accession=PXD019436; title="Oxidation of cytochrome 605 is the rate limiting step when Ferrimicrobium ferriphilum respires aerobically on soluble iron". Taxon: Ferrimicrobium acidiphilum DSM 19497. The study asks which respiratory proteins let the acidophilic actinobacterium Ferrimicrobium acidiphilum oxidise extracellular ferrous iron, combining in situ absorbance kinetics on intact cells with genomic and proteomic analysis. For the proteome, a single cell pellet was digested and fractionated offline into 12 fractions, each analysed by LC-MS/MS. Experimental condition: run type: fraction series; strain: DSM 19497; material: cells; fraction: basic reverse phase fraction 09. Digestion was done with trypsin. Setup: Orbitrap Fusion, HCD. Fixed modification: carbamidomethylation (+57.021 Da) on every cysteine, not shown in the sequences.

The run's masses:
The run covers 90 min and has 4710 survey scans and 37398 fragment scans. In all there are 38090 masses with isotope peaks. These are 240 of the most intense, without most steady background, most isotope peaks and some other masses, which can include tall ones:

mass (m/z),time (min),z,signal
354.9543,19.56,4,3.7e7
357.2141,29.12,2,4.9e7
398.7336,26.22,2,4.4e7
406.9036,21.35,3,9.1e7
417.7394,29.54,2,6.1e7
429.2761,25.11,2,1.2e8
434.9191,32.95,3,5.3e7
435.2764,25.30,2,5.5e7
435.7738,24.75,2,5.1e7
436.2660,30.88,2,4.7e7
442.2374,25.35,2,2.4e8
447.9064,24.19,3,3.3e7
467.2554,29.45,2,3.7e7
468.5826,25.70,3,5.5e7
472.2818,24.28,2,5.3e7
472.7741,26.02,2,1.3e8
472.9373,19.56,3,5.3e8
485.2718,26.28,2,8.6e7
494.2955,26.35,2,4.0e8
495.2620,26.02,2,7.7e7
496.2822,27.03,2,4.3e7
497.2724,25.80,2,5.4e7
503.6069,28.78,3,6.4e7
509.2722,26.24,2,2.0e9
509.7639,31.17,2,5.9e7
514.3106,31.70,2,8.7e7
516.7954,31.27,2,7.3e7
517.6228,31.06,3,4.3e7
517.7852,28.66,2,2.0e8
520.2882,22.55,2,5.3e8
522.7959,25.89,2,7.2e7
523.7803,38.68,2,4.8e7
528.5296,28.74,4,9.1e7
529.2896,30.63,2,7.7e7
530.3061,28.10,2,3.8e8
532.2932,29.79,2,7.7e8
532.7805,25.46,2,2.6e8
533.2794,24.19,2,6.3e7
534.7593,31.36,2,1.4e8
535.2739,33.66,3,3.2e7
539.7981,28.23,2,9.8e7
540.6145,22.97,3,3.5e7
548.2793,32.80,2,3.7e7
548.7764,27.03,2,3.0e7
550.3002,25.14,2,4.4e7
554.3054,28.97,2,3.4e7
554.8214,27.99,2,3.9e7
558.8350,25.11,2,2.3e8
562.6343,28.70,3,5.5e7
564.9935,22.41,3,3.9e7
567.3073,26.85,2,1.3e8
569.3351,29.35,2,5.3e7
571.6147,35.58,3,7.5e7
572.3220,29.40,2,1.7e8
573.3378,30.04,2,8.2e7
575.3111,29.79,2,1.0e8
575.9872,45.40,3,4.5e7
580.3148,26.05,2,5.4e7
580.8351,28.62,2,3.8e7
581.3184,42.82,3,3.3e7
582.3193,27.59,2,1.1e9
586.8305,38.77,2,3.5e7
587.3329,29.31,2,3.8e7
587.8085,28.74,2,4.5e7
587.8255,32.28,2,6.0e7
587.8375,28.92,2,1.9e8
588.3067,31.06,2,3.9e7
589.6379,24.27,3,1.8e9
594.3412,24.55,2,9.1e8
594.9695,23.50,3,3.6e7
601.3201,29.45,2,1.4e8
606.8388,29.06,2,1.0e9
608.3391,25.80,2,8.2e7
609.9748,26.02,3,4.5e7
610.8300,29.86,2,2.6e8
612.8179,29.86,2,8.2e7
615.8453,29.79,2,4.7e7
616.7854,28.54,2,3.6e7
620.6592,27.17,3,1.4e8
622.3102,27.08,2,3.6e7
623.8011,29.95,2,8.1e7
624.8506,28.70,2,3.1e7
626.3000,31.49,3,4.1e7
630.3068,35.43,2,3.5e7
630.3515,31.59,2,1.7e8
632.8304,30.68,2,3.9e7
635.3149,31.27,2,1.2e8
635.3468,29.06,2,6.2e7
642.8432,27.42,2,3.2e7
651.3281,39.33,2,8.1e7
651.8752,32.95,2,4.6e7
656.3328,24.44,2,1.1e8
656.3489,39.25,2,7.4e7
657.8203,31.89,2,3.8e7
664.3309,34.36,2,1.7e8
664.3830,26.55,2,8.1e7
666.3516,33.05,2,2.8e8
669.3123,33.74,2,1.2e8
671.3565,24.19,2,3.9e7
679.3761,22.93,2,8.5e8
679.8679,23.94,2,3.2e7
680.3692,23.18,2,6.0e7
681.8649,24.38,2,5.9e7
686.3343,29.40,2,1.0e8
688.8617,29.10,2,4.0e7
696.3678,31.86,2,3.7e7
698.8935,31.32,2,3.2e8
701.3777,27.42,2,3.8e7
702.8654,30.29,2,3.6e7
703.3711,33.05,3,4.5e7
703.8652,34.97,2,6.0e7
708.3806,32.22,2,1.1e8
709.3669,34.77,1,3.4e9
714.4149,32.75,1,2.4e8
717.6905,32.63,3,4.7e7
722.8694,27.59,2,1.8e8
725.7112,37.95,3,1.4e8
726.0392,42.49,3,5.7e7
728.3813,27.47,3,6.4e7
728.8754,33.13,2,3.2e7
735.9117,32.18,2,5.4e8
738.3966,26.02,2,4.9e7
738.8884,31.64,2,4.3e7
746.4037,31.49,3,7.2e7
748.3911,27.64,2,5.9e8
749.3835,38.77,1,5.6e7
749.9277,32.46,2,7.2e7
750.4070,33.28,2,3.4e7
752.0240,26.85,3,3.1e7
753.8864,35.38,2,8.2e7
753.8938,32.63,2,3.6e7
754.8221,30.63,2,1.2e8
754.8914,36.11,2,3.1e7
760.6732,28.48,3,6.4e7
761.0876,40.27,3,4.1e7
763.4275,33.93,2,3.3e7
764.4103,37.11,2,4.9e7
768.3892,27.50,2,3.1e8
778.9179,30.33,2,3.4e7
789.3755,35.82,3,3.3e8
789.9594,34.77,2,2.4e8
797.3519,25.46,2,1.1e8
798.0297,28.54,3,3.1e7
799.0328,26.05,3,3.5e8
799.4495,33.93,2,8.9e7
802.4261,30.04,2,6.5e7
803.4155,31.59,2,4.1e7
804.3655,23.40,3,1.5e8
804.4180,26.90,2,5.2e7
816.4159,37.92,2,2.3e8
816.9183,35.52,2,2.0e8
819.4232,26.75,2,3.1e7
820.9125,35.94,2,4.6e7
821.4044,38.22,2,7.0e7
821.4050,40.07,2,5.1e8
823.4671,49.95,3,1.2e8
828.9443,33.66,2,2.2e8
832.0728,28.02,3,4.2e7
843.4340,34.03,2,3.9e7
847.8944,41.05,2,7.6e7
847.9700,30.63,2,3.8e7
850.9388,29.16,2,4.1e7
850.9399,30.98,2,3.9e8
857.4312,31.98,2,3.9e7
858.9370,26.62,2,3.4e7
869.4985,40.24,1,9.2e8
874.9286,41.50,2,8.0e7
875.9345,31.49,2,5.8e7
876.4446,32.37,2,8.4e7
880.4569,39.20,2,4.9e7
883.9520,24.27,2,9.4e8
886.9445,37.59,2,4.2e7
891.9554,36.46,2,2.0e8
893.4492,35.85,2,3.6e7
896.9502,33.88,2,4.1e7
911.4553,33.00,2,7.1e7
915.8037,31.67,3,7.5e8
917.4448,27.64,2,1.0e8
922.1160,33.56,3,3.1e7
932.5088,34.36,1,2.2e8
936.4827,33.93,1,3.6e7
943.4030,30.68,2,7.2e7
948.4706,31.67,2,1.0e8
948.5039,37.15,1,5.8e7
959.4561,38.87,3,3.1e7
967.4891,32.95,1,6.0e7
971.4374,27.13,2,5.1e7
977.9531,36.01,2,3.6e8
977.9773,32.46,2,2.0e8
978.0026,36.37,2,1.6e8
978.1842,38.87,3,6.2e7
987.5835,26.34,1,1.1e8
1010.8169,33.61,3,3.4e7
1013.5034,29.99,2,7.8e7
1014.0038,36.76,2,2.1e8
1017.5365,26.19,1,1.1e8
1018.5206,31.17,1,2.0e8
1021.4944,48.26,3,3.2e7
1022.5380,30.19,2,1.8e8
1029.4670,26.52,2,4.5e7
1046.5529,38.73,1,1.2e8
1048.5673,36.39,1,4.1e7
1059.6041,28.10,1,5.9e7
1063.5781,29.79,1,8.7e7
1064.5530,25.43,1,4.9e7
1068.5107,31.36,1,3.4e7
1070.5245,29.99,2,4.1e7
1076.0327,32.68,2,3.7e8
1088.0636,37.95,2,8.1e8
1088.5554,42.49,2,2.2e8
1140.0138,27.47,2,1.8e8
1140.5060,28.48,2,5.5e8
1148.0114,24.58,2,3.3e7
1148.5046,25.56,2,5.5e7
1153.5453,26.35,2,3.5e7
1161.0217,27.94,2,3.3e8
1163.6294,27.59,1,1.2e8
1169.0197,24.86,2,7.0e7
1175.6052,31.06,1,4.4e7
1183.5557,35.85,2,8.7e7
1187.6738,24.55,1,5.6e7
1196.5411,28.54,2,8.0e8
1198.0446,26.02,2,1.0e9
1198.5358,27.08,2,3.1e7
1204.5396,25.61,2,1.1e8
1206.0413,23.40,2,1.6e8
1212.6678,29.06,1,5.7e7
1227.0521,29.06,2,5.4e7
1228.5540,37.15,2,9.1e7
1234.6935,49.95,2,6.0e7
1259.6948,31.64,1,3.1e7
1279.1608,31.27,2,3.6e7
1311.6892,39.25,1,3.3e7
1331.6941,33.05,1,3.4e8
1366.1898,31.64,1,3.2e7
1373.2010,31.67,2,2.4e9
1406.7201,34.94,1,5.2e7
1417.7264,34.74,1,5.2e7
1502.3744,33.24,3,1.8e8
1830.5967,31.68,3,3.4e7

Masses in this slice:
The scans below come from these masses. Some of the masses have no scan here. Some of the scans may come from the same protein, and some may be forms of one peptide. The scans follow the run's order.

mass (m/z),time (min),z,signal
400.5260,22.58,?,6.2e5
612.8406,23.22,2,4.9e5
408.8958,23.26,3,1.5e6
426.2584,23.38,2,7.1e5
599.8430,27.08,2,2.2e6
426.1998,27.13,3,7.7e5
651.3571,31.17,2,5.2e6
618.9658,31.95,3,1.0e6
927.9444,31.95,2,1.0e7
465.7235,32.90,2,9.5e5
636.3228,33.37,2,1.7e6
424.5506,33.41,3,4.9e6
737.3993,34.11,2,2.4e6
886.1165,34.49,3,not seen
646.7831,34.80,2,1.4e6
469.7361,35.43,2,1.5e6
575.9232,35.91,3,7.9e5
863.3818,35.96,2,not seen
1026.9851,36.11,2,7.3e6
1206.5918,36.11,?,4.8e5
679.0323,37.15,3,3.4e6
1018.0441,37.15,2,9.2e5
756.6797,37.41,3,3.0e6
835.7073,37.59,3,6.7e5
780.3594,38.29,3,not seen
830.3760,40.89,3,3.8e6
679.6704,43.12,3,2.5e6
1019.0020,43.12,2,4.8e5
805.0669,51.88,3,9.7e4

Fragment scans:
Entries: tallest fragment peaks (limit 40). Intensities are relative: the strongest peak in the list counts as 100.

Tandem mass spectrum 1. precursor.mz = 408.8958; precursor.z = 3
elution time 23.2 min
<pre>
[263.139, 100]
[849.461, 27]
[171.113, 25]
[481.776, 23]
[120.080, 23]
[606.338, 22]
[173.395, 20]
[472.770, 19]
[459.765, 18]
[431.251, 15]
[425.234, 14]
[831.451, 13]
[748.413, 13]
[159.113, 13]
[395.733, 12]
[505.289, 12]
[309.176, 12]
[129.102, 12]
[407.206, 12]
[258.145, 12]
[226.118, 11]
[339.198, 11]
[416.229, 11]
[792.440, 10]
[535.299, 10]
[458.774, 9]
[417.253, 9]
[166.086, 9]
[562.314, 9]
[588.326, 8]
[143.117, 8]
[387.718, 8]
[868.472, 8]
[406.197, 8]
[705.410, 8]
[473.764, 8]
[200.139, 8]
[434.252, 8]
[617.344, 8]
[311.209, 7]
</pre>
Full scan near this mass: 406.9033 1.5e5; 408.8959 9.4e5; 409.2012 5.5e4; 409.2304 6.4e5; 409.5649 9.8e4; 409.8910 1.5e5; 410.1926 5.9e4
Labelled peaks:
166.086: y1 +F
263.139: y2 +P
868.472: y8
171.113: b2 +LG
258.145: b3 +S
395.733: b8^2
431.251: b9^2 +A
481.776: b10^2 +T
472.770: b10-H2O^2
143.117: a2
200.139: int AK
407.206: int PHAT
434.252: int AKPH
120.080: Imm-F
Candidate: LGSVAKPHATPF, probability 99%
From: Glycine--tRNA ligase (glyQS, A0A0D8FUN0)

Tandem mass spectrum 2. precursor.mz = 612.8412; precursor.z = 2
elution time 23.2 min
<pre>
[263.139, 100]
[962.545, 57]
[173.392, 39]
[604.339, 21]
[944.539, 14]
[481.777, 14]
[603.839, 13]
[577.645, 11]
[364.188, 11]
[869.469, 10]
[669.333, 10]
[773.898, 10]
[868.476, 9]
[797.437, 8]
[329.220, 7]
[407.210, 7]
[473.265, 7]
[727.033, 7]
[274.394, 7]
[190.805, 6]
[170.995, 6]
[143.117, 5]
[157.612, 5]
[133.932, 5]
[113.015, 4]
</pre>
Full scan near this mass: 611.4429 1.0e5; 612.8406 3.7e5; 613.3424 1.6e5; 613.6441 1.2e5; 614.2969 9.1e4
The same neutral mass as scan 1, in a different charge state and at about the same time. Shared peaks include scan 1's b10^2, y2 and y8.
Labelled peaks:
263.139: y2 +PF
364.188: y3 +T
669.333: y6 +PHA
797.437: y7 +K
868.476: y8 +A
962.545: b10
481.777: b10^2
944.539: b10-H2O
473.265: b10-NH3^2
143.117: a2
603.839: precursor-H2O^2
604.339: precursor-NH3^2
Candidate: LGSVAKPHATPF, probability 90%
From: Glycine--tRNA ligase (glyQS, A0A0D8FUN0)

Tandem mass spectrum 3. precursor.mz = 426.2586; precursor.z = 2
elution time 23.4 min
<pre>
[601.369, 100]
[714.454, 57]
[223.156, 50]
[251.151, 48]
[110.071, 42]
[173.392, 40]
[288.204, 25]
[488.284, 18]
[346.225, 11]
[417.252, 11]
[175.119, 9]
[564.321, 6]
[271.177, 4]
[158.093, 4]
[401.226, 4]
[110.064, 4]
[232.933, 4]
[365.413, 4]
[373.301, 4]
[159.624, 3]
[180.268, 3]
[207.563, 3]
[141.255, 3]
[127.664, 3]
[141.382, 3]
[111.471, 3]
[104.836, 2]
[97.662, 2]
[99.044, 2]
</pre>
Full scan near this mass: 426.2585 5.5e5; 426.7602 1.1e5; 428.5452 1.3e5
Labelled peaks:
175.119: y1 +R
288.204: y2 +L
488.284: y4 +AE
601.369: y5 +L
714.454: y6 +L
251.151: b2 +HL
564.321: b5 +LAE
158.093: y1-NH3
271.177: y2-NH3
346.225: b3-H2O
223.156: a2
110.071: Imm-H
Candidate: HLLAELR, probability 99%
From: 2-hydroxy-6-oxononadienedioate/2-hydroxy-6-oxononatrienedioate hydrolase (mhpC1, A0A0D8FV98)

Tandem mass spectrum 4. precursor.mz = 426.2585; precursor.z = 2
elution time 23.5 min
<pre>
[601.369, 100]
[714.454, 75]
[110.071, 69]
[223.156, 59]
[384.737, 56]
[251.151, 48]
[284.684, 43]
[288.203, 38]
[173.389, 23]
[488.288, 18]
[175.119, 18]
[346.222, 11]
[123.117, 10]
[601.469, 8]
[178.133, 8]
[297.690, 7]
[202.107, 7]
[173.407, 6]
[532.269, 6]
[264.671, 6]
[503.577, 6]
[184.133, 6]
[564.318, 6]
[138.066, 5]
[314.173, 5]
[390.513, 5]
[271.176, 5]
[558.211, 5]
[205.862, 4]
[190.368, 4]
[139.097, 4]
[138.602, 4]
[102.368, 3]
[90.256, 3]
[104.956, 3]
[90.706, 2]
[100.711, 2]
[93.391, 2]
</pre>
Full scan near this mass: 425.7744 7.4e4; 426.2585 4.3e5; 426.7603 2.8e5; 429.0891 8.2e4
The same precursor as scan 3 and at about the same time. Recurring here: that scan's b2, b5, y1, y2, y4, y5 and y6.
Labelled peaks:
175.119: y1 +R
288.203: y2 +L
488.288: y4 +AE
601.369: y5 +L
714.454: y6 +L
251.151: b2 +HL
564.318: b5 +LAE
271.176: y2-NH3
346.222: b3-H2O
223.156: a2
314.173: int LAE
110.071: Imm-H
Candidate: HLLAELR, probability 99%
From: 2-hydroxy-6-oxononadienedioate/2-hydroxy-6-oxononatrienedioate hydrolase (mhpC1, A0A0D8FV98)

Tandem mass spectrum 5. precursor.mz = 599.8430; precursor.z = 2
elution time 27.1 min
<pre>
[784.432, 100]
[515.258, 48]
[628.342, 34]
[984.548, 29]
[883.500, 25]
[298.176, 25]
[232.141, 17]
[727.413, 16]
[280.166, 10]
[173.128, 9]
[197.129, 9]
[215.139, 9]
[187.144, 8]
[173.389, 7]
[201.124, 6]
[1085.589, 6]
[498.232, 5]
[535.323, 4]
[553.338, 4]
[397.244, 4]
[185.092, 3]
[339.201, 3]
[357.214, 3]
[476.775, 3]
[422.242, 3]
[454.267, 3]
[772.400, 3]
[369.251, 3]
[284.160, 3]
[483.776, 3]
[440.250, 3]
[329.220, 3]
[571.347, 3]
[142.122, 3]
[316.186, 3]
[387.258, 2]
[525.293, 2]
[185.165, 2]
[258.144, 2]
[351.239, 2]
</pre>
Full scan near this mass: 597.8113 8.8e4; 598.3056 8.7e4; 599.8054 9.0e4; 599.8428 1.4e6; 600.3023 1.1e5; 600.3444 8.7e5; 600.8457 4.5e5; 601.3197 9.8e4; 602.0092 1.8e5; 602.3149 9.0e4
Labelled peaks:
232.141: y2 +GR
515.258: y5 +PAD
628.342: y6 +I
727.413: y7 +V
784.432: y8 +G
883.500: y9 +V
984.548: y10 +T
1085.589: y11 +T
215.139: b2 +IT
316.186: b3 +T
571.347: b6 +VGV
498.232: y5-NH3
483.776: y10-H2O^2
197.129: b2-H2O
298.176: b3-H2O
397.244: b4-H2O
454.267: b5-H2O
553.338: b6-H2O
187.144: a2
173.128: int TV-CO
201.124: int TV
258.144: int TVG
357.214: int TVGV
369.251: int VGVI
Candidate: ITTVGVIPADGR, probability 99%
From: Cytochrome c-type biogenesis protein CcmF (ccmF, A0A0D8FSX0)

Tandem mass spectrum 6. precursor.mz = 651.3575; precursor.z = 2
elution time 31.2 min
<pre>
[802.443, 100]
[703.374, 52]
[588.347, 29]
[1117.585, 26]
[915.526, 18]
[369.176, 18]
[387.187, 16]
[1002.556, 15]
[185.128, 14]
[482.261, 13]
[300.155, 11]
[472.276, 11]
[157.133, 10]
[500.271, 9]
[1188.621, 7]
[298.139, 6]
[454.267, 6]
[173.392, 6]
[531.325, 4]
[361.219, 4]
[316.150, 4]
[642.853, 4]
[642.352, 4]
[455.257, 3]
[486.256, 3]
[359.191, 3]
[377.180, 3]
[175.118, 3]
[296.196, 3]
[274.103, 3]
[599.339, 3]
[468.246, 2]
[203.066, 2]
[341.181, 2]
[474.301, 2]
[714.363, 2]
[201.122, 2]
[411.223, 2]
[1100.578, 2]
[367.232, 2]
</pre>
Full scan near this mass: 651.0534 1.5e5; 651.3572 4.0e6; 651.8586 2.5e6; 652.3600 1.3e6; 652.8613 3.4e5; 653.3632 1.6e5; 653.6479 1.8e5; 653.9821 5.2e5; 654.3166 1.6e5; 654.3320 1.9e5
Labelled peaks:
175.118: y1 +R
361.219: y3 +SV
474.301: y4 +L
531.325: y5 +G
588.347: y6 +G
703.374: y7 +D
802.443: y8 +V
915.526: y9 +I
1002.556: y10 +S
1117.585: y11 +D
1188.621: y12 +A
185.128: b2 +LA
300.155: b3 +D
387.187: b4 +S
500.271: b5 +I
599.339: b6 +V
714.363: b7 +D
369.176: b4-H2O
482.261: b5-H2O
157.133: a2
359.191: a4
472.276: a5
642.352: precursor-H2O^2
201.122: int SI
203.066: int DS
274.103: int ADS
298.139: int DSI-H2O
316.150: int DSI
642.853: precursor-H2O^2 iso1
Candidate: LADSIVDGGLSVR, probability 99%
From: Chromosome-partitioning protein Spo0J (spo0C, A0A0D8FU15)

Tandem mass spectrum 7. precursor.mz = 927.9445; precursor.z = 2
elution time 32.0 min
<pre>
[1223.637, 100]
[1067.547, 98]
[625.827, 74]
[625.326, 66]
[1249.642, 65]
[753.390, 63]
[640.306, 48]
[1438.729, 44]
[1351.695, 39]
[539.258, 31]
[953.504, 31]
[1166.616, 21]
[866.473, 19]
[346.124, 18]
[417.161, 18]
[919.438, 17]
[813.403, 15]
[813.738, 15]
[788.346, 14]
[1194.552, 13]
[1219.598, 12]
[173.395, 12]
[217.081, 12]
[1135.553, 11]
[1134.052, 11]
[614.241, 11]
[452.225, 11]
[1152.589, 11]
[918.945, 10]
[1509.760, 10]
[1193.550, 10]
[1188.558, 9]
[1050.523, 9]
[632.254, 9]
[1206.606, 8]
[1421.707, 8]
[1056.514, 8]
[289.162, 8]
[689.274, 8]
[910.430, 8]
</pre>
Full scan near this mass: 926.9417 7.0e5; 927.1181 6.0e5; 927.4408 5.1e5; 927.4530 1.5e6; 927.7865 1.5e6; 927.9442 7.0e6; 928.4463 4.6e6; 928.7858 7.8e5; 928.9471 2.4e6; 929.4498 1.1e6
Labelled peaks:
289.162: y2 +NR
452.225: y3 +Y
539.258: y4 +S
640.306: y5 +T
753.390: y6 +L
866.473: y7 +I
953.504: y8 +S
1067.547: y9 +N
1166.616: y10 +V
1223.637: y11 +G
1351.695: y12 +Q
1438.729: y13 +S
1509.760: y14 +A
217.081: b2 +TD
346.124: b3 +E
417.161: b4 +A
632.254: b6 +SQ
689.274: b7 +G
788.346: b8 +V
1050.523: y9-NH3
1206.606: y11-NH3
1421.707: y13-NH3
614.241: b6-H2O
918.945: precursor-H2O^2
919.438: precursor-NH3^2
Candidate: TDEASQGVNSILTSYNR, probability 99%
From: aconitate hydratase (acoA3, A0A0D8FRU2)

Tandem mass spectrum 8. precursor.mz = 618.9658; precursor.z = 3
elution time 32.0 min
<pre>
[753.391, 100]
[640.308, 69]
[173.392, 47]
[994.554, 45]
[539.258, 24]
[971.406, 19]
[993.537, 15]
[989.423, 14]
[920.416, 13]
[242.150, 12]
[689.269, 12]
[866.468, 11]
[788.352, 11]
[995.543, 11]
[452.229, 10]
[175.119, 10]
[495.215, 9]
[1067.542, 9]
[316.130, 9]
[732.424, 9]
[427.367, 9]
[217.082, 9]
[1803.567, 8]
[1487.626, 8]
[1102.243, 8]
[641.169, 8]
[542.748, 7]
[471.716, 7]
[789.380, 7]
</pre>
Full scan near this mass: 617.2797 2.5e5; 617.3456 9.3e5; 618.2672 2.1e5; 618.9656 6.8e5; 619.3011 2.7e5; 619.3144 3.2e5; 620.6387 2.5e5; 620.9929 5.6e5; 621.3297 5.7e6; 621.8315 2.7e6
Same neutral mass as scan 7, at another charge and at about the same time. Shared peaks include that scan's b7, b8, y3, y4, y5, y6, y7 and y9.
Labelled peaks:
175.119: y1 +R
452.229: y3 +YN
539.258: y4 +S
640.308: y5 +T
753.391: y6 +L
866.468: y7 +I
1067.542: y9 +NS
217.082: b2 +TD
689.269: b7
788.352: b8 +V
989.423: b10 +NS
971.406: b10-H2O
Candidate: TDEASQGVNSILTSYNR, probability 99%
From: aconitate hydratase (acoA3, A0A0D8FRU2)

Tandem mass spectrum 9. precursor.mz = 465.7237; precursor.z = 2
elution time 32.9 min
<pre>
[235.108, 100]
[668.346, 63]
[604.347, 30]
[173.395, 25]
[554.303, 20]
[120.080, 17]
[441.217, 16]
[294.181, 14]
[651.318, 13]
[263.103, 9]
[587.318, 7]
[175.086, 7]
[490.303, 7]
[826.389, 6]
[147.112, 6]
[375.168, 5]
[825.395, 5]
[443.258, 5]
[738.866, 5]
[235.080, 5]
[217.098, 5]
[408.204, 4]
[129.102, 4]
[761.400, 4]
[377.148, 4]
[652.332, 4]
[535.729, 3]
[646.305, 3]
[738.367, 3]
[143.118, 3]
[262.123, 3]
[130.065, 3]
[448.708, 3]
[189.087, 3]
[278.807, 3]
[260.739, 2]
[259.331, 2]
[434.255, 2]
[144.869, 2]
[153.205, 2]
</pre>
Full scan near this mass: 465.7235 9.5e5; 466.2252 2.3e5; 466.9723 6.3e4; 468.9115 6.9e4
Labelled peaks:
147.112: y1 +K
294.181: y2 +F
441.217: y3 +M[Oxidation]
554.303: y4 +L
668.346: y5 +N
408.204: y6^2 +F
263.103: b2 +DF
377.148: b3 +N
129.102: y1-H2O
490.303: y4-CH4SO
604.347: y5-CH4SO
651.318: y5-NH3
235.108: a2
375.168: int NLM[Oxidation]
120.080: Imm-F
Candidate: DFNLM[Oxidation]FK, probability 99%
From: Glycine--tRNA ligase (glyQS, A0A0D8FUN0)

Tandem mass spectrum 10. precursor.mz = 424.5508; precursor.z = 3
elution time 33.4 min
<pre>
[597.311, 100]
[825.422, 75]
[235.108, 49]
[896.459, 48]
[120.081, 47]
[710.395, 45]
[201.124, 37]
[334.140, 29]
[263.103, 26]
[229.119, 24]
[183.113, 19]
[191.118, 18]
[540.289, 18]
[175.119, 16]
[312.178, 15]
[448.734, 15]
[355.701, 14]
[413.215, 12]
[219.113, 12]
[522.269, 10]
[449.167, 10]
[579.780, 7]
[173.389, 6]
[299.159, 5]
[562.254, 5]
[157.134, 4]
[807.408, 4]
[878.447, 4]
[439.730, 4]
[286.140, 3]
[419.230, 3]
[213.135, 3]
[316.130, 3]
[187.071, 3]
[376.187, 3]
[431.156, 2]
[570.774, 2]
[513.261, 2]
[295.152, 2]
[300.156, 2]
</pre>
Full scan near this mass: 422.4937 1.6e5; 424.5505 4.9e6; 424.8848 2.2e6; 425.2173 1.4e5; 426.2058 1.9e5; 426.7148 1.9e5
Labelled peaks:
175.119: y1 +R
312.178: y2 +H
213.135: y3^2 +L
540.289: y4 +D
597.311: y5 +G
299.159: y5^2
710.395: y6 +L
355.701: y6^2
825.422: y7 +D
413.215: y7^2
896.459: y8 +A
448.734: y8^2
522.269: y9^2 +F
579.780: y10^2 +D
229.119: b2 +LD
376.187: b3 +F
562.254: b5 +AD
295.152: y2-NH3
807.408: y7-H2O
878.447: y8-H2O
439.730: y8-H2O^2
513.261: y9-H2O^2
570.774: y10-H2O^2
201.124: a2
187.071: int AD
191.118: int FA-CO
219.113: int FA
235.108: int DF-CO
263.103: int DF
286.140: int DLG
300.156: int ADL
334.140: int DFA
449.167: int DFAD
120.081: Imm-F
Candidate: LDFADLGDLHR, probability 99%
From: Chromosome-partitioning protein Spo0J (spo0C, A0A0D8FU15)

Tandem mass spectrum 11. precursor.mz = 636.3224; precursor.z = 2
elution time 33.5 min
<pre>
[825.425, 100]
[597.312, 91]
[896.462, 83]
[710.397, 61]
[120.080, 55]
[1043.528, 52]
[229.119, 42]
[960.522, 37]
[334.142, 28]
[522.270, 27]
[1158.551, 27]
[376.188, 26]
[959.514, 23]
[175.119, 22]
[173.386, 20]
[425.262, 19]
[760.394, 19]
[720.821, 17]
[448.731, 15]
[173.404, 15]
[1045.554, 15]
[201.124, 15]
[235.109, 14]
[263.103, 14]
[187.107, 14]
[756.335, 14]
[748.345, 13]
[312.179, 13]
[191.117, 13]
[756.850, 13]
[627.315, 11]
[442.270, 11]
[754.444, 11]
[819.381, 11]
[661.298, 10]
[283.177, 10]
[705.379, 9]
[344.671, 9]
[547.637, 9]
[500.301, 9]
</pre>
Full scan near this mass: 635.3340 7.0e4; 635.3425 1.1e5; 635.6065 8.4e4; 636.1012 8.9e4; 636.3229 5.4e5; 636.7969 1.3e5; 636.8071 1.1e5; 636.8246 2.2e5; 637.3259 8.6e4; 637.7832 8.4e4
Same neutral mass as scan 10, in a different charge state and at about the same time. The peaks in common include that scan's y1, y2, y5, y6, y7, y8, y8^2 and y9^2.
Labelled peaks:
175.119: y1 +R
312.179: y2 +H
425.262: y3 +L
597.312: y5 +GD
710.397: y6 +L
825.425: y7 +D
896.462: y8 +A
448.731: y8^2
1043.528: y9 +F
522.270: y9^2
1158.551: y10 +D
229.119: b2 +LD
376.188: b3 +F
201.124: a2
627.315: precursor-H2O^2
235.109: int DF-CO
263.103: int DF
334.142: int DFA
120.080: Imm-F
Candidate: LDFADLGDLHR, probability 99%
From: Chromosome-partitioning protein Spo0J (spo0C, A0A0D8FU15)

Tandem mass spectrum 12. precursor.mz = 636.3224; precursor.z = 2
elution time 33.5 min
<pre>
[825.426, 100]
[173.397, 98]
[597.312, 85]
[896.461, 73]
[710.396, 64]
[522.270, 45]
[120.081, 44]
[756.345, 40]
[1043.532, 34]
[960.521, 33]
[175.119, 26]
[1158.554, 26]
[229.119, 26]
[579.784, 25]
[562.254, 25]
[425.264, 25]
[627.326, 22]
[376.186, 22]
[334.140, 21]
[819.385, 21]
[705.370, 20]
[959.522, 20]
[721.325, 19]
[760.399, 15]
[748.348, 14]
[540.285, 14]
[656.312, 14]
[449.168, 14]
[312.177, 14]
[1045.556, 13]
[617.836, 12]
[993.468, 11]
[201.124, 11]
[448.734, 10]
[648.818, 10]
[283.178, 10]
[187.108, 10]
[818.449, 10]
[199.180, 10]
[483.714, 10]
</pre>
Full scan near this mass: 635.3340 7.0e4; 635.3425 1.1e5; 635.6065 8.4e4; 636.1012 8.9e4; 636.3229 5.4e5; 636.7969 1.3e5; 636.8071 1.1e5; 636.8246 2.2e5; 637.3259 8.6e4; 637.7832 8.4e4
Same precursor as scan 11 and at about the same time. The peaks in common include scan 11's y5, y6, y7, y8, y8^2, y9, y9^2 and y10.
Labelled peaks:
175.119: y1 +R
312.177: y2 +H
425.264: y3 +L
540.285: y4 +D
597.312: y5 +G
710.396: y6 +L
825.426: y7 +D
896.461: y8 +A
448.734: y8^2
1043.532: y9 +F
522.270: y9^2
1158.554: y10 +D
579.784: y10^2
229.119: b2 +LD
376.186: b3 +F
562.254: b5 +AD
201.124: a2
627.326: precursor-H2O^2
334.140: int DFA
449.168: int DFAD
120.081: Imm-F
Candidate: LDFADLGDLHR, probability 99%
From: Chromosome-partitioning protein Spo0J (spo0C, A0A0D8FU15)

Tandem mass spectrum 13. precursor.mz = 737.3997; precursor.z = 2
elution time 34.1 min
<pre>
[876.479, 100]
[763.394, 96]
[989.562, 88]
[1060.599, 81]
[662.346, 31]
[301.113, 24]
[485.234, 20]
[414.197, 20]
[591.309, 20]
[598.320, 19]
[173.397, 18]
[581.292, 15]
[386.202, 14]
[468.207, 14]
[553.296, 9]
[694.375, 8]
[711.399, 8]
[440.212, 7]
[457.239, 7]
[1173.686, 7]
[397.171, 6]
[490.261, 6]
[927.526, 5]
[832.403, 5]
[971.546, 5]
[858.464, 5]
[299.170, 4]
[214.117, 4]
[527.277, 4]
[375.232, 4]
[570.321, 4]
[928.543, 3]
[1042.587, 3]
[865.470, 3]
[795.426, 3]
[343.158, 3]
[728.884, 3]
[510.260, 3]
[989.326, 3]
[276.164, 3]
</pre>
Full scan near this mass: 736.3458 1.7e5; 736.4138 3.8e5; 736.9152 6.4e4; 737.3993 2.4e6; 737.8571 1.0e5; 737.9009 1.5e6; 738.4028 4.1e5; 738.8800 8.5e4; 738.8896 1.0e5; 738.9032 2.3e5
Labelled peaks:
276.164: y2 +TR
375.232: y3 +V
490.261: y4 +D
591.309: y5 +T
662.346: y6 +A
763.394: y7 +T
876.479: y8 +L
989.562: y9 +L
1060.599: y10 +A
1173.686: y11 +L
301.113: b3 +ADN
414.197: b4 +L
485.234: b5 +A
598.320: b6 +L
711.399: b7 +L
858.464: y8-H2O
971.546: y9-H2O
1042.587: y10-H2O
397.171: b4-NH3
468.207: b5-NH3
581.292: b6-NH3
694.375: b7-NH3
795.426: b8-NH3
865.470: b9-H2O
386.202: a4
457.239: a5
570.321: a6
728.884: precursor-NH3^2
299.170: int NLA
Candidate: ADNLALLTATDVTR, probability 99%
From: Tyrosine-protein phosphatase (iphP1, A0A0D8FT30)

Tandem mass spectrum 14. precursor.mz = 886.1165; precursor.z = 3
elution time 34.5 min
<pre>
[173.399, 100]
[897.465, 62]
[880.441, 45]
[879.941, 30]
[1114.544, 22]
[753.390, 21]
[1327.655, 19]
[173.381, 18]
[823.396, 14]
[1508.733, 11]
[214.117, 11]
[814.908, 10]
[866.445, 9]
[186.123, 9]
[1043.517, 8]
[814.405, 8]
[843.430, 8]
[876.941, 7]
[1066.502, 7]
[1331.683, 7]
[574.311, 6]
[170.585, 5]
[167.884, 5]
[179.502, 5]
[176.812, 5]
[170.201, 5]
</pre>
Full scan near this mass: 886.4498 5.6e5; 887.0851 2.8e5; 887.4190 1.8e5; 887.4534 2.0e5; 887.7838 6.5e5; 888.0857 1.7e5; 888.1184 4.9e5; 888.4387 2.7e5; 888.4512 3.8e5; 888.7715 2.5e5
Labelled peaks:
574.311: y5
897.465: y8 +PPE
1066.502: b10
1508.733: b14
823.396: b15^2 +H
879.941: b16^2 +L
880.441: y8-NH3
814.405: b15-H2O^2
814.908: b15-H2O^2 iso1
Candidate: GAGPDKDYVYLDLTHLPPEQIDAK isolated at M+1, probability 60%
From: Succinate dehydrogenase flavoprotein subunit (sdhA, A0A0D8FVX5), if the peptide is right

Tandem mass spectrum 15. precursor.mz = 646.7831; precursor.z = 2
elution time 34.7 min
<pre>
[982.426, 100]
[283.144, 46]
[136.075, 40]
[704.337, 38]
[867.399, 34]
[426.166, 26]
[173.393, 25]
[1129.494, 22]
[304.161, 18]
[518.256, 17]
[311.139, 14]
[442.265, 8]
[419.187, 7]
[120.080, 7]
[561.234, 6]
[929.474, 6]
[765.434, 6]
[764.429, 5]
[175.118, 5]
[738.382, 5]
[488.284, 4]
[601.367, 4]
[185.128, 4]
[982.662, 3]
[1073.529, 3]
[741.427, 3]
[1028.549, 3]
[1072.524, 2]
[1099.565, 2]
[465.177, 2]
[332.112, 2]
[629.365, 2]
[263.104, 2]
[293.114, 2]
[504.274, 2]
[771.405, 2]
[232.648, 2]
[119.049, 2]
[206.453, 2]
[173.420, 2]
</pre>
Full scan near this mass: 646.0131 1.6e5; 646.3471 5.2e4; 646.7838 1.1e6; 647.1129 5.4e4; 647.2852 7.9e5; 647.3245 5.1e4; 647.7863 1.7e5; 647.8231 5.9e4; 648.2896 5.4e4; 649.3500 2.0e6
Labelled peaks:
175.118: y1 +R
304.161: y2 +E
419.187: y3 +N[Deamidated]
518.256: y4 +V
704.337: y5 +W
867.399: y6 +Y
982.426: y7 +D
1129.494: y8 +F
311.139: b2 +YF
426.166: b3 +D
283.144: a2
263.104: int FD
465.177: int DYW
120.080: Imm-F
136.075: Imm-Y
Candidate: YFDYWVN[Deamidated]ER, probability 99%
From: Glycine--tRNA ligase (glyQS, A0A0D8FUN0)

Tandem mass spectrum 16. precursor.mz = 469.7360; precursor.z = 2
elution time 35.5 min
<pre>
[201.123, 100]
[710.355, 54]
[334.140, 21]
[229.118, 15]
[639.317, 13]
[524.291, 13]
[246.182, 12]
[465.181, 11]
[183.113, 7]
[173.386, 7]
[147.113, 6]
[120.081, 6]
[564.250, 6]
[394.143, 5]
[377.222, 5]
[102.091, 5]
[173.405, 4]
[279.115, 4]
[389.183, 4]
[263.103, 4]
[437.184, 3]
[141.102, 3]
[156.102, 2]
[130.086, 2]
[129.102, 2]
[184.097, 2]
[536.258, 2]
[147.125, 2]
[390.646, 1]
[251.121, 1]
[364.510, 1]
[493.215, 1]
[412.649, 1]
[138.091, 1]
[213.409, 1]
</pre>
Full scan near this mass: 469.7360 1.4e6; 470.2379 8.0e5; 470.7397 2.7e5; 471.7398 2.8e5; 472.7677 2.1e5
Labelled peaks:
147.113: y1 +K
246.182: y2 +V
377.222: y3 +M
524.291: y4 +F
639.317: y5 +D
710.355: y6 +A
229.118: b2 +DL
129.102: y1-H2O
130.086: y1-NH3
201.123: a2
251.121: int FM-CO
263.103: int DF
279.115: int FM
334.140: int ADF
394.143: int DFM
465.181: int ADFM
493.215: int DFMV
120.081: Imm-F
Candidate: DLADFMVK, probability 99%
From: Cystathionine gamma-synthase (metB, A0A0D8FVL0)

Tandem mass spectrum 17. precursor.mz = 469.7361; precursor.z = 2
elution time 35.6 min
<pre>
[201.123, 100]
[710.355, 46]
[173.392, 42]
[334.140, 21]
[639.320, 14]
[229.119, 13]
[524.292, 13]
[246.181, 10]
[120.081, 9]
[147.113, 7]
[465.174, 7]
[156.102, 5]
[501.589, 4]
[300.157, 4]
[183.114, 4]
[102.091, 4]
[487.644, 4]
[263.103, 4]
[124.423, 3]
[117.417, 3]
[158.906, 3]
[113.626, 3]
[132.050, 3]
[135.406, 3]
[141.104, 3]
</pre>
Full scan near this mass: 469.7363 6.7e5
Same precursor as scan 16 and at about the same time. Shared peaks include scan 16's b2, y1, y2, y4, y5 and y6.
Labelled peaks:
147.113: y1 +K
246.181: y2 +V
524.292: y4 +FM
639.320: y5 +D
710.355: y6 +A
229.119: b2 +DL
300.157: b3 +A
201.123: a2
263.103: int DF
334.140: int ADF
120.081: Imm-F
Candidate: DLADFMVK, probability 99%
From: Cystathionine gamma-synthase (metB, A0A0D8FVL0)

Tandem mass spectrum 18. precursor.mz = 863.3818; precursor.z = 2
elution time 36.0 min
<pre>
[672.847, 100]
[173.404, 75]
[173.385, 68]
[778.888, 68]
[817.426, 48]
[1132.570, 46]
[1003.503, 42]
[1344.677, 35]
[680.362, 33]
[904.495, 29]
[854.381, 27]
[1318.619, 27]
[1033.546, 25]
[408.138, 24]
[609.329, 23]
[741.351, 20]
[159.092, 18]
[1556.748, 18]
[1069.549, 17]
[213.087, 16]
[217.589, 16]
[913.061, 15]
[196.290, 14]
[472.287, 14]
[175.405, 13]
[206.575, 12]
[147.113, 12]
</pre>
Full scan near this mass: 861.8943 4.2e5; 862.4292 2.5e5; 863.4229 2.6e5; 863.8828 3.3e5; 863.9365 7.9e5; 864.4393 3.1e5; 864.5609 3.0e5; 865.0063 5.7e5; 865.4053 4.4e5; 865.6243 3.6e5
Labelled peaks:
147.113: y1 +K
609.329: y5
680.362: y6 +A
817.426: y7 +H
1003.503: y8 +W
1318.619: y10 +WE
741.351: y11^2 +Y
408.138: b3 +EDY
854.381: precursor-H2O^2
159.092: Imm-W
Candidate: EDYWEWHAFDTVK, probability 99%
From: Succinate dehydrogenase flavoprotein subunit (sdhA, A0A0D8FVX5)

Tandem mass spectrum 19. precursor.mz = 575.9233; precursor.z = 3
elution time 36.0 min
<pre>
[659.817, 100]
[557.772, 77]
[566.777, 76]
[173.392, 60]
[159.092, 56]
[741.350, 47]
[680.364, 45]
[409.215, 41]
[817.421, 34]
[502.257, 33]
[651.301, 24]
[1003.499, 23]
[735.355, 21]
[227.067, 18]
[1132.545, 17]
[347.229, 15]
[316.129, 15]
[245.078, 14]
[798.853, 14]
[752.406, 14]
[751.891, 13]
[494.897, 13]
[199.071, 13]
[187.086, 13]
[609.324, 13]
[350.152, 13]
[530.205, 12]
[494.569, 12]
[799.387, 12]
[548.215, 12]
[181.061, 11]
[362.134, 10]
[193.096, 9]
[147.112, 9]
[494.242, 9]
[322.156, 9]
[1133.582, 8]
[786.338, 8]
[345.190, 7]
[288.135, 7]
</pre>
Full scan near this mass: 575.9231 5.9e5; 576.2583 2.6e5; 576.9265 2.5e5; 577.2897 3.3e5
Same neutral mass as scan 18, in a different charge state and at about the same time. Shared peaks include scan 18's y1, y5, y6, y7, y8 and y11^2.
Labelled peaks:
147.112: y1 +K
347.229: y3 +TV
609.324: y5 +FD
680.364: y6 +A
817.421: y7 +H
409.215: y7^2
1003.499: y8 +W
502.257: y8^2
1132.545: y9 +E
566.777: y9^2
659.817: y10^2 +W
741.350: y11^2 +Y
494.569: y11^3
798.853: y12^2 +D
245.078: b2 +ED
557.772: y9-H2O^2
651.301: y10-NH3^2
227.067: b2-H2O
288.135: int WE-CO
316.129: int WE
322.156: int YW-CO
350.152: int YW
159.092: Imm-W
Candidate: EDYWEWHAFDTVK, probability 99%
From: Succinate dehydrogenase flavoprotein subunit (sdhA, A0A0D8FVX5)

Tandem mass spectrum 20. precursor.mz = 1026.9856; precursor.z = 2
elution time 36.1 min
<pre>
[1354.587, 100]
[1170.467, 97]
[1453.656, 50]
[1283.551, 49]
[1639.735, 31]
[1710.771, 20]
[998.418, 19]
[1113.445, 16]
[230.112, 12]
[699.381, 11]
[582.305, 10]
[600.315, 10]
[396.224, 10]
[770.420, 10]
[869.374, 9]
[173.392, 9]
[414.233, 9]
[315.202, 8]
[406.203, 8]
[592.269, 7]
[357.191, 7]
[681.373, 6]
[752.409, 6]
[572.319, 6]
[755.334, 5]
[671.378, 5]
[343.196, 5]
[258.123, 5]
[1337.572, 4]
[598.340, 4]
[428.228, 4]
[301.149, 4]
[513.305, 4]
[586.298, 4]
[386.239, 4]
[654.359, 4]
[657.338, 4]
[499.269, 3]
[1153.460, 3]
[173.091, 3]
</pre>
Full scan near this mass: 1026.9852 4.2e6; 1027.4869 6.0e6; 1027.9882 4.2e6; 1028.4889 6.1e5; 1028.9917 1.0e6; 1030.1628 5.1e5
Labelled peaks:
406.203: y4
592.269: y6 +GE
755.334: y7 +Y
869.374: y8 +N
998.418: y9 +E
1113.445: y10 +D
1170.467: y11 +G
1283.551: y12 +I
1354.587: y13 +A
1453.656: y14 +V
1639.735: y15 +W
1710.771: y16 +A
173.091: b2 +TA
230.112: b3 +G
343.196: b4 +I
414.233: b5 +A
600.315: b6 +W
699.381: b7 +V
770.420: b8 +A
1337.572: y13-NH3
396.224: b5-H2O
582.305: b6-H2O
681.373: b7-H2O
752.409: b8-H2O
315.202: a4
386.239: a5
572.319: a6
258.123: int AW
357.191: int AWV
428.228: int GIAW
Candidate: TAGIAWVAIGDENYGEGSSR, probability 99%
From: aconitate hydratase (acoA3, A0A0D8FRU2)

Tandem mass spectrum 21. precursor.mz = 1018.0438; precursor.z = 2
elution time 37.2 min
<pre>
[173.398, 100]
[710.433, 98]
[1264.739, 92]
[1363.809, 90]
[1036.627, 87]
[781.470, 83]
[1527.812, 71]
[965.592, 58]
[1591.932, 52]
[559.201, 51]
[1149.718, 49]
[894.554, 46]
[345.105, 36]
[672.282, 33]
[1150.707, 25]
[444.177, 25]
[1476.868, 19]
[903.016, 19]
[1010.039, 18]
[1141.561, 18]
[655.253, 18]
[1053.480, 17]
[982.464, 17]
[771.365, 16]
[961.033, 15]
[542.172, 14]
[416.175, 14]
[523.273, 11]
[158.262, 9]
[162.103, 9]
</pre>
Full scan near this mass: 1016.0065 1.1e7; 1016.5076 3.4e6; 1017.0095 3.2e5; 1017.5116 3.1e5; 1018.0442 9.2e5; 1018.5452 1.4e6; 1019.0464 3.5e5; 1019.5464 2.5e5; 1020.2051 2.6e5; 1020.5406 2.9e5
Labelled peaks:
710.433: y6
781.470: y7 +A
894.554: y8 +L
965.592: y9 +A
1036.627: y10 +A
1149.718: y11 +L
1264.739: y12 +D
1363.809: y13 +V
1591.932: y15 +DI
903.016: y17^2 +NV
345.105: b3 +DDN
444.177: b4 +V
559.201: b5 +D
672.282: b6 +I
542.172: b5-NH3
655.253: b6-NH3
1053.480: b10-NH3
Candidate: DDNVDIVDLAALAPNRPVK, probability 99%
From: aconitate hydratase (acoA3, A0A0D8FRU2)

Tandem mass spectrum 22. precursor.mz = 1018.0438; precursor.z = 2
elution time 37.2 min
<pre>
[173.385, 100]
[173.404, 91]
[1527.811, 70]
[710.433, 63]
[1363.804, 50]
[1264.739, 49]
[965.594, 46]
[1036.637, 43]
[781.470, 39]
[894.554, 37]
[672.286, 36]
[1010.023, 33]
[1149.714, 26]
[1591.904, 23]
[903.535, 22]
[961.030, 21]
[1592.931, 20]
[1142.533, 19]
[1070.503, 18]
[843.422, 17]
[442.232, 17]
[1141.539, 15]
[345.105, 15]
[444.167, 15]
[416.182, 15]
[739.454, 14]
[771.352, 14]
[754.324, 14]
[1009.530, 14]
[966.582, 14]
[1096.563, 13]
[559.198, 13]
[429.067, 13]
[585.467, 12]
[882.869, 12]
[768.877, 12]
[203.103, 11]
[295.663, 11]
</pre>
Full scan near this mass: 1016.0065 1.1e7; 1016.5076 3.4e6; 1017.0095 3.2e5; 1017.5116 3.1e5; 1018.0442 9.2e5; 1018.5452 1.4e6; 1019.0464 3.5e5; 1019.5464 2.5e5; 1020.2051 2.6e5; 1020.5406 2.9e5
Same precursor as scan 21 and at about the same time. Recurring here: that scan's y7, y8, y9, y10, y11, y12, y13 and y15.
Labelled peaks:
710.433: y6
781.470: y7 +A
894.554: y8 +L
965.594: y9 +A
1036.637: y10 +A
1149.714: y11 +L
1264.739: y12 +D
1363.804: y13 +V
1591.904: y15 +DI
345.105: b3 +DDN
559.198: b5 +VD
672.286: b6 +I
771.352: b7 +V
1070.503: b10 +DLA
1141.539: b11 +A
754.324: b7-NH3
1009.530: precursor-NH3^2
442.232: int NVDI
1142.533: b11 iso1
Candidate: DDNVDIVDLAALAPNRPVK, probability 99%
From: aconitate hydratase (acoA3, A0A0D8FRU2)

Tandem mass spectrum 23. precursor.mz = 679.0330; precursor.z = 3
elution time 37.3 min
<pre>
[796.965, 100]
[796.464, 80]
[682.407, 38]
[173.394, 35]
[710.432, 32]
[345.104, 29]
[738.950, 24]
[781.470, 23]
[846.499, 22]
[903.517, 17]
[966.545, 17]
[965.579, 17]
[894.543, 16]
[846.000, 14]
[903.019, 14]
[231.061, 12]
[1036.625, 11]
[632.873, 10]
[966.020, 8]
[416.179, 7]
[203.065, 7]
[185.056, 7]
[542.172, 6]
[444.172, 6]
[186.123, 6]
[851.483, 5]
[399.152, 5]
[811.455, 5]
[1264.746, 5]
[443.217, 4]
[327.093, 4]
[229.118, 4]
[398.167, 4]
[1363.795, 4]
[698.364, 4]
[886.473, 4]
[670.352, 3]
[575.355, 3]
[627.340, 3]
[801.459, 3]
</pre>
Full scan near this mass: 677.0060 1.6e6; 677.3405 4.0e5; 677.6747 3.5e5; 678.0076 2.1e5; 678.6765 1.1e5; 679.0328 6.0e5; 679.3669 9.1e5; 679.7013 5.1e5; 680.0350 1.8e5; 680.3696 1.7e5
The same neutral mass as scan 21, at another charge and at about the same time. Shared peaks include scan 21's y6, y7, y8, y9, y10, y12, y13 and y17^2.
Labelled peaks:
710.432: y6
781.470: y7 +A
894.543: y8 +L
965.579: y9 +A
1036.625: y10 +A
575.355: y11^2 +L
1264.746: y12 +D
632.873: y12^2
1363.795: y13 +V
682.407: y13^2
738.950: y14^2 +I
796.464: y15^2 +D
846.000: y16^2 +V
903.019: y17^2 +N
231.061: b2 +DD
345.104: b3 +N
444.172: b4 +V
327.093: b3-H2O
542.172: b5-NH3
203.065: a2
416.179: a4
229.118: int DI
443.217: int DIVD
796.965: y15^2 iso1
846.499: y16^2 iso1
903.517: y17^2 iso1
Candidate: DDNVDIVDLAALAPNRPVK, probability 99%
From: aconitate hydratase (acoA3, A0A0D8FRU2)

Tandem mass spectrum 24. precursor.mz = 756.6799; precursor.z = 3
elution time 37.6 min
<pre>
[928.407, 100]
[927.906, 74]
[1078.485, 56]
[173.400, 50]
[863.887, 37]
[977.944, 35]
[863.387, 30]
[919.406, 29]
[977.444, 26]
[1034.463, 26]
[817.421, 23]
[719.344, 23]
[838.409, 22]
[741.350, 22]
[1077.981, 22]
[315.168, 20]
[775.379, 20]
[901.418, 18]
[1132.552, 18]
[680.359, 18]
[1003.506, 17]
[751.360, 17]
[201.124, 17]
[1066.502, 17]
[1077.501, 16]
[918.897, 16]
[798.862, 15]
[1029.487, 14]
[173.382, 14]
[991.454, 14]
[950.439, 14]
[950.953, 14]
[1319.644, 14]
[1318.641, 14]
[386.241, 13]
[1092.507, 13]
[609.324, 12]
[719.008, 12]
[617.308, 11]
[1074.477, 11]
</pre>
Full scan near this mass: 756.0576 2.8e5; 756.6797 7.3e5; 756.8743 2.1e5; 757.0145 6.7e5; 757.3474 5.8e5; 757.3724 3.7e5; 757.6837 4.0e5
Against scan 18, the neutral mass is about 542.27 Da heavier. Shared peaks include scan 18's y5, y6, y7, y8, y10 and y11^2.
Labelled peaks:
609.324: y5
680.359: y6 +A
817.421: y7 +H
1003.506: y8 +W
1132.552: y9 +E
1318.641: y10 +W
741.350: y11^2 +Y
798.862: y12^2 +D
863.387: y13^2 +E
927.906: y14^2 +E
977.444: y15^2 +V
1034.463: y16^2 +N
1077.981: y17^2 +S
201.124: b2 +LS
315.168: b3 +N
918.897: y14-H2O^2
863.887: y13^2 iso1
919.406: y14-H2O^2 iso1
928.407: y14^2 iso1
977.944: y15^2 iso1
1319.644: y10 iso1
Candidate: LSNVEEDYWEWHAFDTVK, probability 99%
From: Succinate dehydrogenase flavoprotein subunit (sdhA, A0A0D8FVX5)

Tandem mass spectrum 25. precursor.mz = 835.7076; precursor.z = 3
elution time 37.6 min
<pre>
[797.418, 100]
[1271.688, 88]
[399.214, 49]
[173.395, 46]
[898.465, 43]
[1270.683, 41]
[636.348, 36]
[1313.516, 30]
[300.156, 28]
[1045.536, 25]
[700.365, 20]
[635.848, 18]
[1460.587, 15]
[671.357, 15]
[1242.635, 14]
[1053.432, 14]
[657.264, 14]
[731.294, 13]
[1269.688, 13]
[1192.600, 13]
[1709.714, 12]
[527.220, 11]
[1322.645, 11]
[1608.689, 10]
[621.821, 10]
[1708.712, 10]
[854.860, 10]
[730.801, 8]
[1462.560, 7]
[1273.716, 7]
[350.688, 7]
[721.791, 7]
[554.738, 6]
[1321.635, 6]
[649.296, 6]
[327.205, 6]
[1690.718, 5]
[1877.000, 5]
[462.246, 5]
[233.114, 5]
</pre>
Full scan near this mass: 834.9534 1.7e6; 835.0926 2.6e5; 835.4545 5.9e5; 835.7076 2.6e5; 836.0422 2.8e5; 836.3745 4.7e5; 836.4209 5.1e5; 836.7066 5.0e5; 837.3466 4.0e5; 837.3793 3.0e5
Labelled peaks:
700.365: y6
350.688: y6^2
797.418: y7 +P
399.214: y7^2
898.465: y8 +T
1045.536: y9 +F
1192.600: y10 +F
1321.635: y11 +E
649.296: b5
1053.432: b8 +QM[Oxidation]E
527.220: b8^2
1313.516: b10 +ME
657.264: b10^2
1460.587: b11 +F
730.801: b11^2
1708.712: b13 +FT
854.860: b13^2
721.791: b11-H2O^2
300.156: int LAD
1709.714: b13 iso1
Candidate: TREFDQM[Oxidation]EMEFFTPPELADR, probability 90%
From: Glycine--tRNA ligase (glyQS, A0A0D8FUN0)

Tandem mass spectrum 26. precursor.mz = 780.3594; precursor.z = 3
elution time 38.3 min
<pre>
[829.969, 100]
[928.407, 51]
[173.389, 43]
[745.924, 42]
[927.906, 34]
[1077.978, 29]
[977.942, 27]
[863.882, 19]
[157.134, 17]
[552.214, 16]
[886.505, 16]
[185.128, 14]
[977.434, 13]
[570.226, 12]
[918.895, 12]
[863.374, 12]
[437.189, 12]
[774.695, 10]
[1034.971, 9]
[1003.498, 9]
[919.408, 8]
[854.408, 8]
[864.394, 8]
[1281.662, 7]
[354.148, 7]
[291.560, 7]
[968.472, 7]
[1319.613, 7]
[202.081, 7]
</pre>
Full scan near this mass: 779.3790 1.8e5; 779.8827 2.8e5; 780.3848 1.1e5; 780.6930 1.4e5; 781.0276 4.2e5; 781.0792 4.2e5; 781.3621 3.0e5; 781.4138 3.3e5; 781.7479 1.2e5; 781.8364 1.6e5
Relative to scan 24, this peptide measures about 71.04 Da heavier. The peaks in common include scan 24's y8, y13^2, y14^2, y15^2 and y17^2.
Labelled peaks:
1003.498: y8
863.374: y13^2
927.906: y14^2 +E
977.434: y15^2 +V
1077.978: y17^2 +SN
185.128: b2 +AL
918.895: y14-H2O^2
157.134: a2
774.695: precursor-NH3^3
863.882: y13^2 iso1
928.407: y14^2 iso1
977.942: y15^2 iso1
Candidate: ALSNVEEDYWEWHAFDTVK, probability 90%
From: Succinate dehydrogenase flavoprotein subunit (sdhA, A0A0D8FVX5)

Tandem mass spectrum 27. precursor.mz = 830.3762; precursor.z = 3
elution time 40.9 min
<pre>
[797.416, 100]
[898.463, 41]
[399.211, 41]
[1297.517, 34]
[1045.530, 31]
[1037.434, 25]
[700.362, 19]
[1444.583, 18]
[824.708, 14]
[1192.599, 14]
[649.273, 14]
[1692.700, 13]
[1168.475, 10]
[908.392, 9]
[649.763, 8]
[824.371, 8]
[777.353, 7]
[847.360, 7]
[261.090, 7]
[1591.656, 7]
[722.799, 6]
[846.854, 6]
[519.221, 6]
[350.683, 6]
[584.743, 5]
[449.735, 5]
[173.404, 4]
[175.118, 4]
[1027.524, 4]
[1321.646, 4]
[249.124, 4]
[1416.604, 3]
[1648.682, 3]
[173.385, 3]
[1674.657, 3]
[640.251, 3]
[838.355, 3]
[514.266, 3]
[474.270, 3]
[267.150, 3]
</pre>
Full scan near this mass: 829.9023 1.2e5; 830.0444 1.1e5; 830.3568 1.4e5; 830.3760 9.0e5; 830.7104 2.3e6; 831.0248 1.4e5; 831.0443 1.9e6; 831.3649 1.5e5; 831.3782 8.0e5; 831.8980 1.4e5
Relative to scan 25, the neutral mass is about 15.99 Da lighter. The peaks in common include that scan's y6, y6^2, y7, y7^2, y8, y9, y10 and y11. Moved by the same mass, divided by the ion's charge: that scan's b8 to 1037.434, b8^2 to 519.221, b10 to 1297.517, b11 to 1444.583, b11^2 to 722.799.
Labelled peaks:
175.118: y1 +R
474.270: y4 +LAD
700.362: y6 +PE
350.683: y6^2
797.416: y7 +P
399.211: y7^2
898.463: y8 +T
449.735: y8^2
1045.530: y9 +F
1192.599: y10 +F
1321.646: y11 +E
777.353: b6
908.392: b7 +M
1037.434: b8 +E
519.221: b8^2
1168.475: b9 +M
584.743: b9^2
1297.517: b10 +E
1444.583: b11 +F
722.799: b11^2
1591.656: b12 +F
1692.700: b13 +T
846.854: b13^2
1027.524: y9-H2O
514.266: y9-H2O^2
640.251: b10-H2O^2
824.371: precursor-H2O^3
249.124: int FT
261.090: int ME
824.708: precursor-H2O^3 iso1
847.360: b13^2 iso1
Candidate: TREFDQMEMEFFTPPELADR, probability 99%
From: Glycine--tRNA ligase (glyQS, A0A0D8FUN0)

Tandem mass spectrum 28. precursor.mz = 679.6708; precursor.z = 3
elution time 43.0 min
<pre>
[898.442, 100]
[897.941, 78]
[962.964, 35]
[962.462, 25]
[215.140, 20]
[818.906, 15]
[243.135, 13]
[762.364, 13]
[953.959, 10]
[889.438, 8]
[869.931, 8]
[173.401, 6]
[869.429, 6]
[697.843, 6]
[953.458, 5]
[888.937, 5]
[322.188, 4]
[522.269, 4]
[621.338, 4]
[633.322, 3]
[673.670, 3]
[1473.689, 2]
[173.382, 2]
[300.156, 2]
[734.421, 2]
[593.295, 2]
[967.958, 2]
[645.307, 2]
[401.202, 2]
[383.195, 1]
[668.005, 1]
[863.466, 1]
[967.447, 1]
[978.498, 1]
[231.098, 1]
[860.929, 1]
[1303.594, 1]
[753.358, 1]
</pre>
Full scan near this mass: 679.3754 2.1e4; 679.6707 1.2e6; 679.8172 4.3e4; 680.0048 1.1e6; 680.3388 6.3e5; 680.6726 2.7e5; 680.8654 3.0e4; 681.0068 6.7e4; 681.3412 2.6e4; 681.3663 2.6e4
Labelled peaks:
322.188: y2 +FR
522.269: y4 +AE
621.338: y5 +V
734.421: y6 +L
863.466: y7 +E
978.498: y8 +D
633.322: y10^2 +MR
697.843: y11^2 +E
762.364: y12^2 +E
818.906: y13^2 +L
869.429: y14^2 +T
897.941: y15^2 +G
962.462: y16^2 +E
243.135: b2 +LE
300.156: b3 +G
401.202: b4 +T
1303.594: b11
753.358: y12-H2O^2
888.937: y15-H2O^2
953.458: y16-H2O^2
383.195: b4-H2O
215.140: a2
673.670: precursor-H2O^3
869.931: y14^2 iso1
889.438: y15-H2O^2 iso1
898.442: y15^2 iso1
953.959: y16-H2O^2 iso1
962.964: y16^2 iso1
Candidate: LEGTLEEMRDELVAEFR, probability 99%
From: Protease 2 (ptrB, A0A0D8FYJ7)

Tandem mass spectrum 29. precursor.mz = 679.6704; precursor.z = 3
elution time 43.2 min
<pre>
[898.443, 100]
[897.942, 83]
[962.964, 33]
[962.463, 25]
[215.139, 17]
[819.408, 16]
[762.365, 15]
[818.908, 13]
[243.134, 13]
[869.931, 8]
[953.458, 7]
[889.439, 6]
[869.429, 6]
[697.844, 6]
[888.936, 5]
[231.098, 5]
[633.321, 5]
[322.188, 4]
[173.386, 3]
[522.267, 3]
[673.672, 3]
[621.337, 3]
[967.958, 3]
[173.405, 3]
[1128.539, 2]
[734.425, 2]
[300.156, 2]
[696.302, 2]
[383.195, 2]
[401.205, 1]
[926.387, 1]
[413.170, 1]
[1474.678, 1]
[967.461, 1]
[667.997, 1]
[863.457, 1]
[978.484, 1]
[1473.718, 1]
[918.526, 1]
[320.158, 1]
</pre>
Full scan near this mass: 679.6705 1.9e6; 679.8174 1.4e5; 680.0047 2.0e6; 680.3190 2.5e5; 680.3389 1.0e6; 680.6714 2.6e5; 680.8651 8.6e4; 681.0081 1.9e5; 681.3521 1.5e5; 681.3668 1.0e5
Same precursor as scan 28 and at about the same time. Shared peaks include scan 28's y8, y10^2, y11^2, y12^2, y13^2, y14^2, y15^2 and y16^2.
Labelled peaks:
322.188: y2 +FR
522.267: y4 +AE
621.337: y5 +V
734.425: y6 +L
863.457: y7 +E
978.484: y8 +D
633.321: y10^2 +MR
697.844: y11^2 +E
762.365: y12^2 +E
818.908: y13^2 +L
869.429: y14^2 +T
897.942: y15^2 +G
962.463: y16^2 +E
243.134: b2 +LE
300.156: b3 +G
401.205: b4 +T
888.936: y15-H2O^2
889.439: y15-NH3^2
953.458: y16-H2O^2
383.195: b4-H2O
215.139: a2
673.672: precursor-H2O^3
819.408: y13^2 iso1
869.931: y14^2 iso1
898.443: y15^2 iso1
962.964: y16^2 iso1
Candidate: LEGTLEEMRDELVAEFR, probability 99%
From: Protease 2 (ptrB, A0A0D8FYJ7)

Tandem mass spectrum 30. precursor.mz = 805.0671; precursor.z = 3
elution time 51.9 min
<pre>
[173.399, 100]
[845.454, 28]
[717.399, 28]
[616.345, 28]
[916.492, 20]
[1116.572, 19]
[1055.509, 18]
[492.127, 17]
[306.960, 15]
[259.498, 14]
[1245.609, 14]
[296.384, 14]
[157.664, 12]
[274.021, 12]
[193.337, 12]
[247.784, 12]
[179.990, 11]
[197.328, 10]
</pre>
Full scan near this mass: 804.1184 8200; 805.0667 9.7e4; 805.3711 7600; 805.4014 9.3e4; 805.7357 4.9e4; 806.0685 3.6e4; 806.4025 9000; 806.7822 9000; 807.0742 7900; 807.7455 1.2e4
Labelled peaks:
616.345: y6
717.399: y7 +T
845.454: y8 +Q
916.492: y9 +A
1116.572: y11 +EA
1245.609: y12 +E
1055.509: b11
Candidate: GGQDGAIDVELIEEAAQTALDAAR, probability 90%
From: Sensor histidine kinase DesK (desK2, A0A0D8FT34)

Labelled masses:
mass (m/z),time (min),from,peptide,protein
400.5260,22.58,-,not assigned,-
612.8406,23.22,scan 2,LGSVAKPHATPF,glyQS
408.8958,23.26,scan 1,LGSVAKPHATPF,glyQS
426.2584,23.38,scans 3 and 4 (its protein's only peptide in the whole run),HLLAELR,mhpC1 (rests on one peptide)
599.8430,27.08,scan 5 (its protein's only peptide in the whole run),ITTVGVIPADGR,ccmF (rests on one peptide)
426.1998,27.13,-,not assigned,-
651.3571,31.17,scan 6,LADSIVDGGLSVR,spo0C
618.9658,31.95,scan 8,TDEASQGVNSILTSYNR,acoA3
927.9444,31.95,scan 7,TDEASQGVNSILTSYNR,acoA3
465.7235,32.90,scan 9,DFNLM[Oxidation]FK,glyQS
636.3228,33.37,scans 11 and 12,LDFADLGDLHR,spo0C
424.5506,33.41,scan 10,LDFADLGDLHR,spo0C
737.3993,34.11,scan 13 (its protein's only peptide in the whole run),ADNLALLTATDVTR,iphP1 (rests on one peptide)
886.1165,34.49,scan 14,GAGPDKDYVYLDLTHLPPEQIDAK isolated at M+1 (uncertain),"sdhA, if the peptide is right"
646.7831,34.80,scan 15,YFDYWVN[Deamidated]ER,glyQS
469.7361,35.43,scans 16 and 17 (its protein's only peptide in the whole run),DLADFMVK,metB (rests on one peptide)
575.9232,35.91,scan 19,EDYWEWHAFDTVK,sdhA
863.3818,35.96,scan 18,EDYWEWHAFDTVK,sdhA
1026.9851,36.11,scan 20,TAGIAWVAIGDENYGEGSSR,acoA3
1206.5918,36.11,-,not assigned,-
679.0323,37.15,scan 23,DDNVDIVDLAALAPNRPVK,acoA3
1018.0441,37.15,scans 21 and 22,DDNVDIVDLAALAPNRPVK,acoA3
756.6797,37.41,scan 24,LSNVEEDYWEWHAFDTVK,sdhA
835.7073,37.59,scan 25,TREFDQM[Oxidation]EMEFFTPPELADR,glyQS
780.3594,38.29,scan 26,ALSNVEEDYWEWHAFDTVK,sdhA
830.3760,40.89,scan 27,TREFDQMEMEFFTPPELADR,glyQS
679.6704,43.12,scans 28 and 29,LEGTLEEMRDELVAEFR,ptrB
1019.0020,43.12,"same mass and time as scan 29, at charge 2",LEGTLEEMRDELVAEFR,ptrB
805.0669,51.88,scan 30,GGQDGAIDVELIEEAAQTALDAAR,desK2

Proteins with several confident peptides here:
- Scans 1, 2, 9, 15, 25 and 27: 4 peptides of Glycine--tRNA ligase (glyQS, A0A0D8FUN0). These scans cover residues 121-127, 189-217 and 432-443 of its 444 residues.
- Scans 6, 10, 11 and 12: 2 peptides of Chromosome-partitioning protein Spo0J (spo0C, A0A0D8FU15). These scans cover residues 197-209 and 278-288 of its 300 residues.
- Scans 7, 8, 20, 21, 22 and 23: 3 peptides of aconitate hydratase (acoA3, A0A0D8FRU2). These scans cover residues 436-452, 625-644 and 694-712 of its 753 residues.
- Scans 18, 19, 24 and 26: 3 peptides of Succinate dehydrogenase flavoprotein subunit (sdhA, A0A0D8FVX5). These scans cover residues 55-73 of its 583 residues. Scan 14 may belong here too.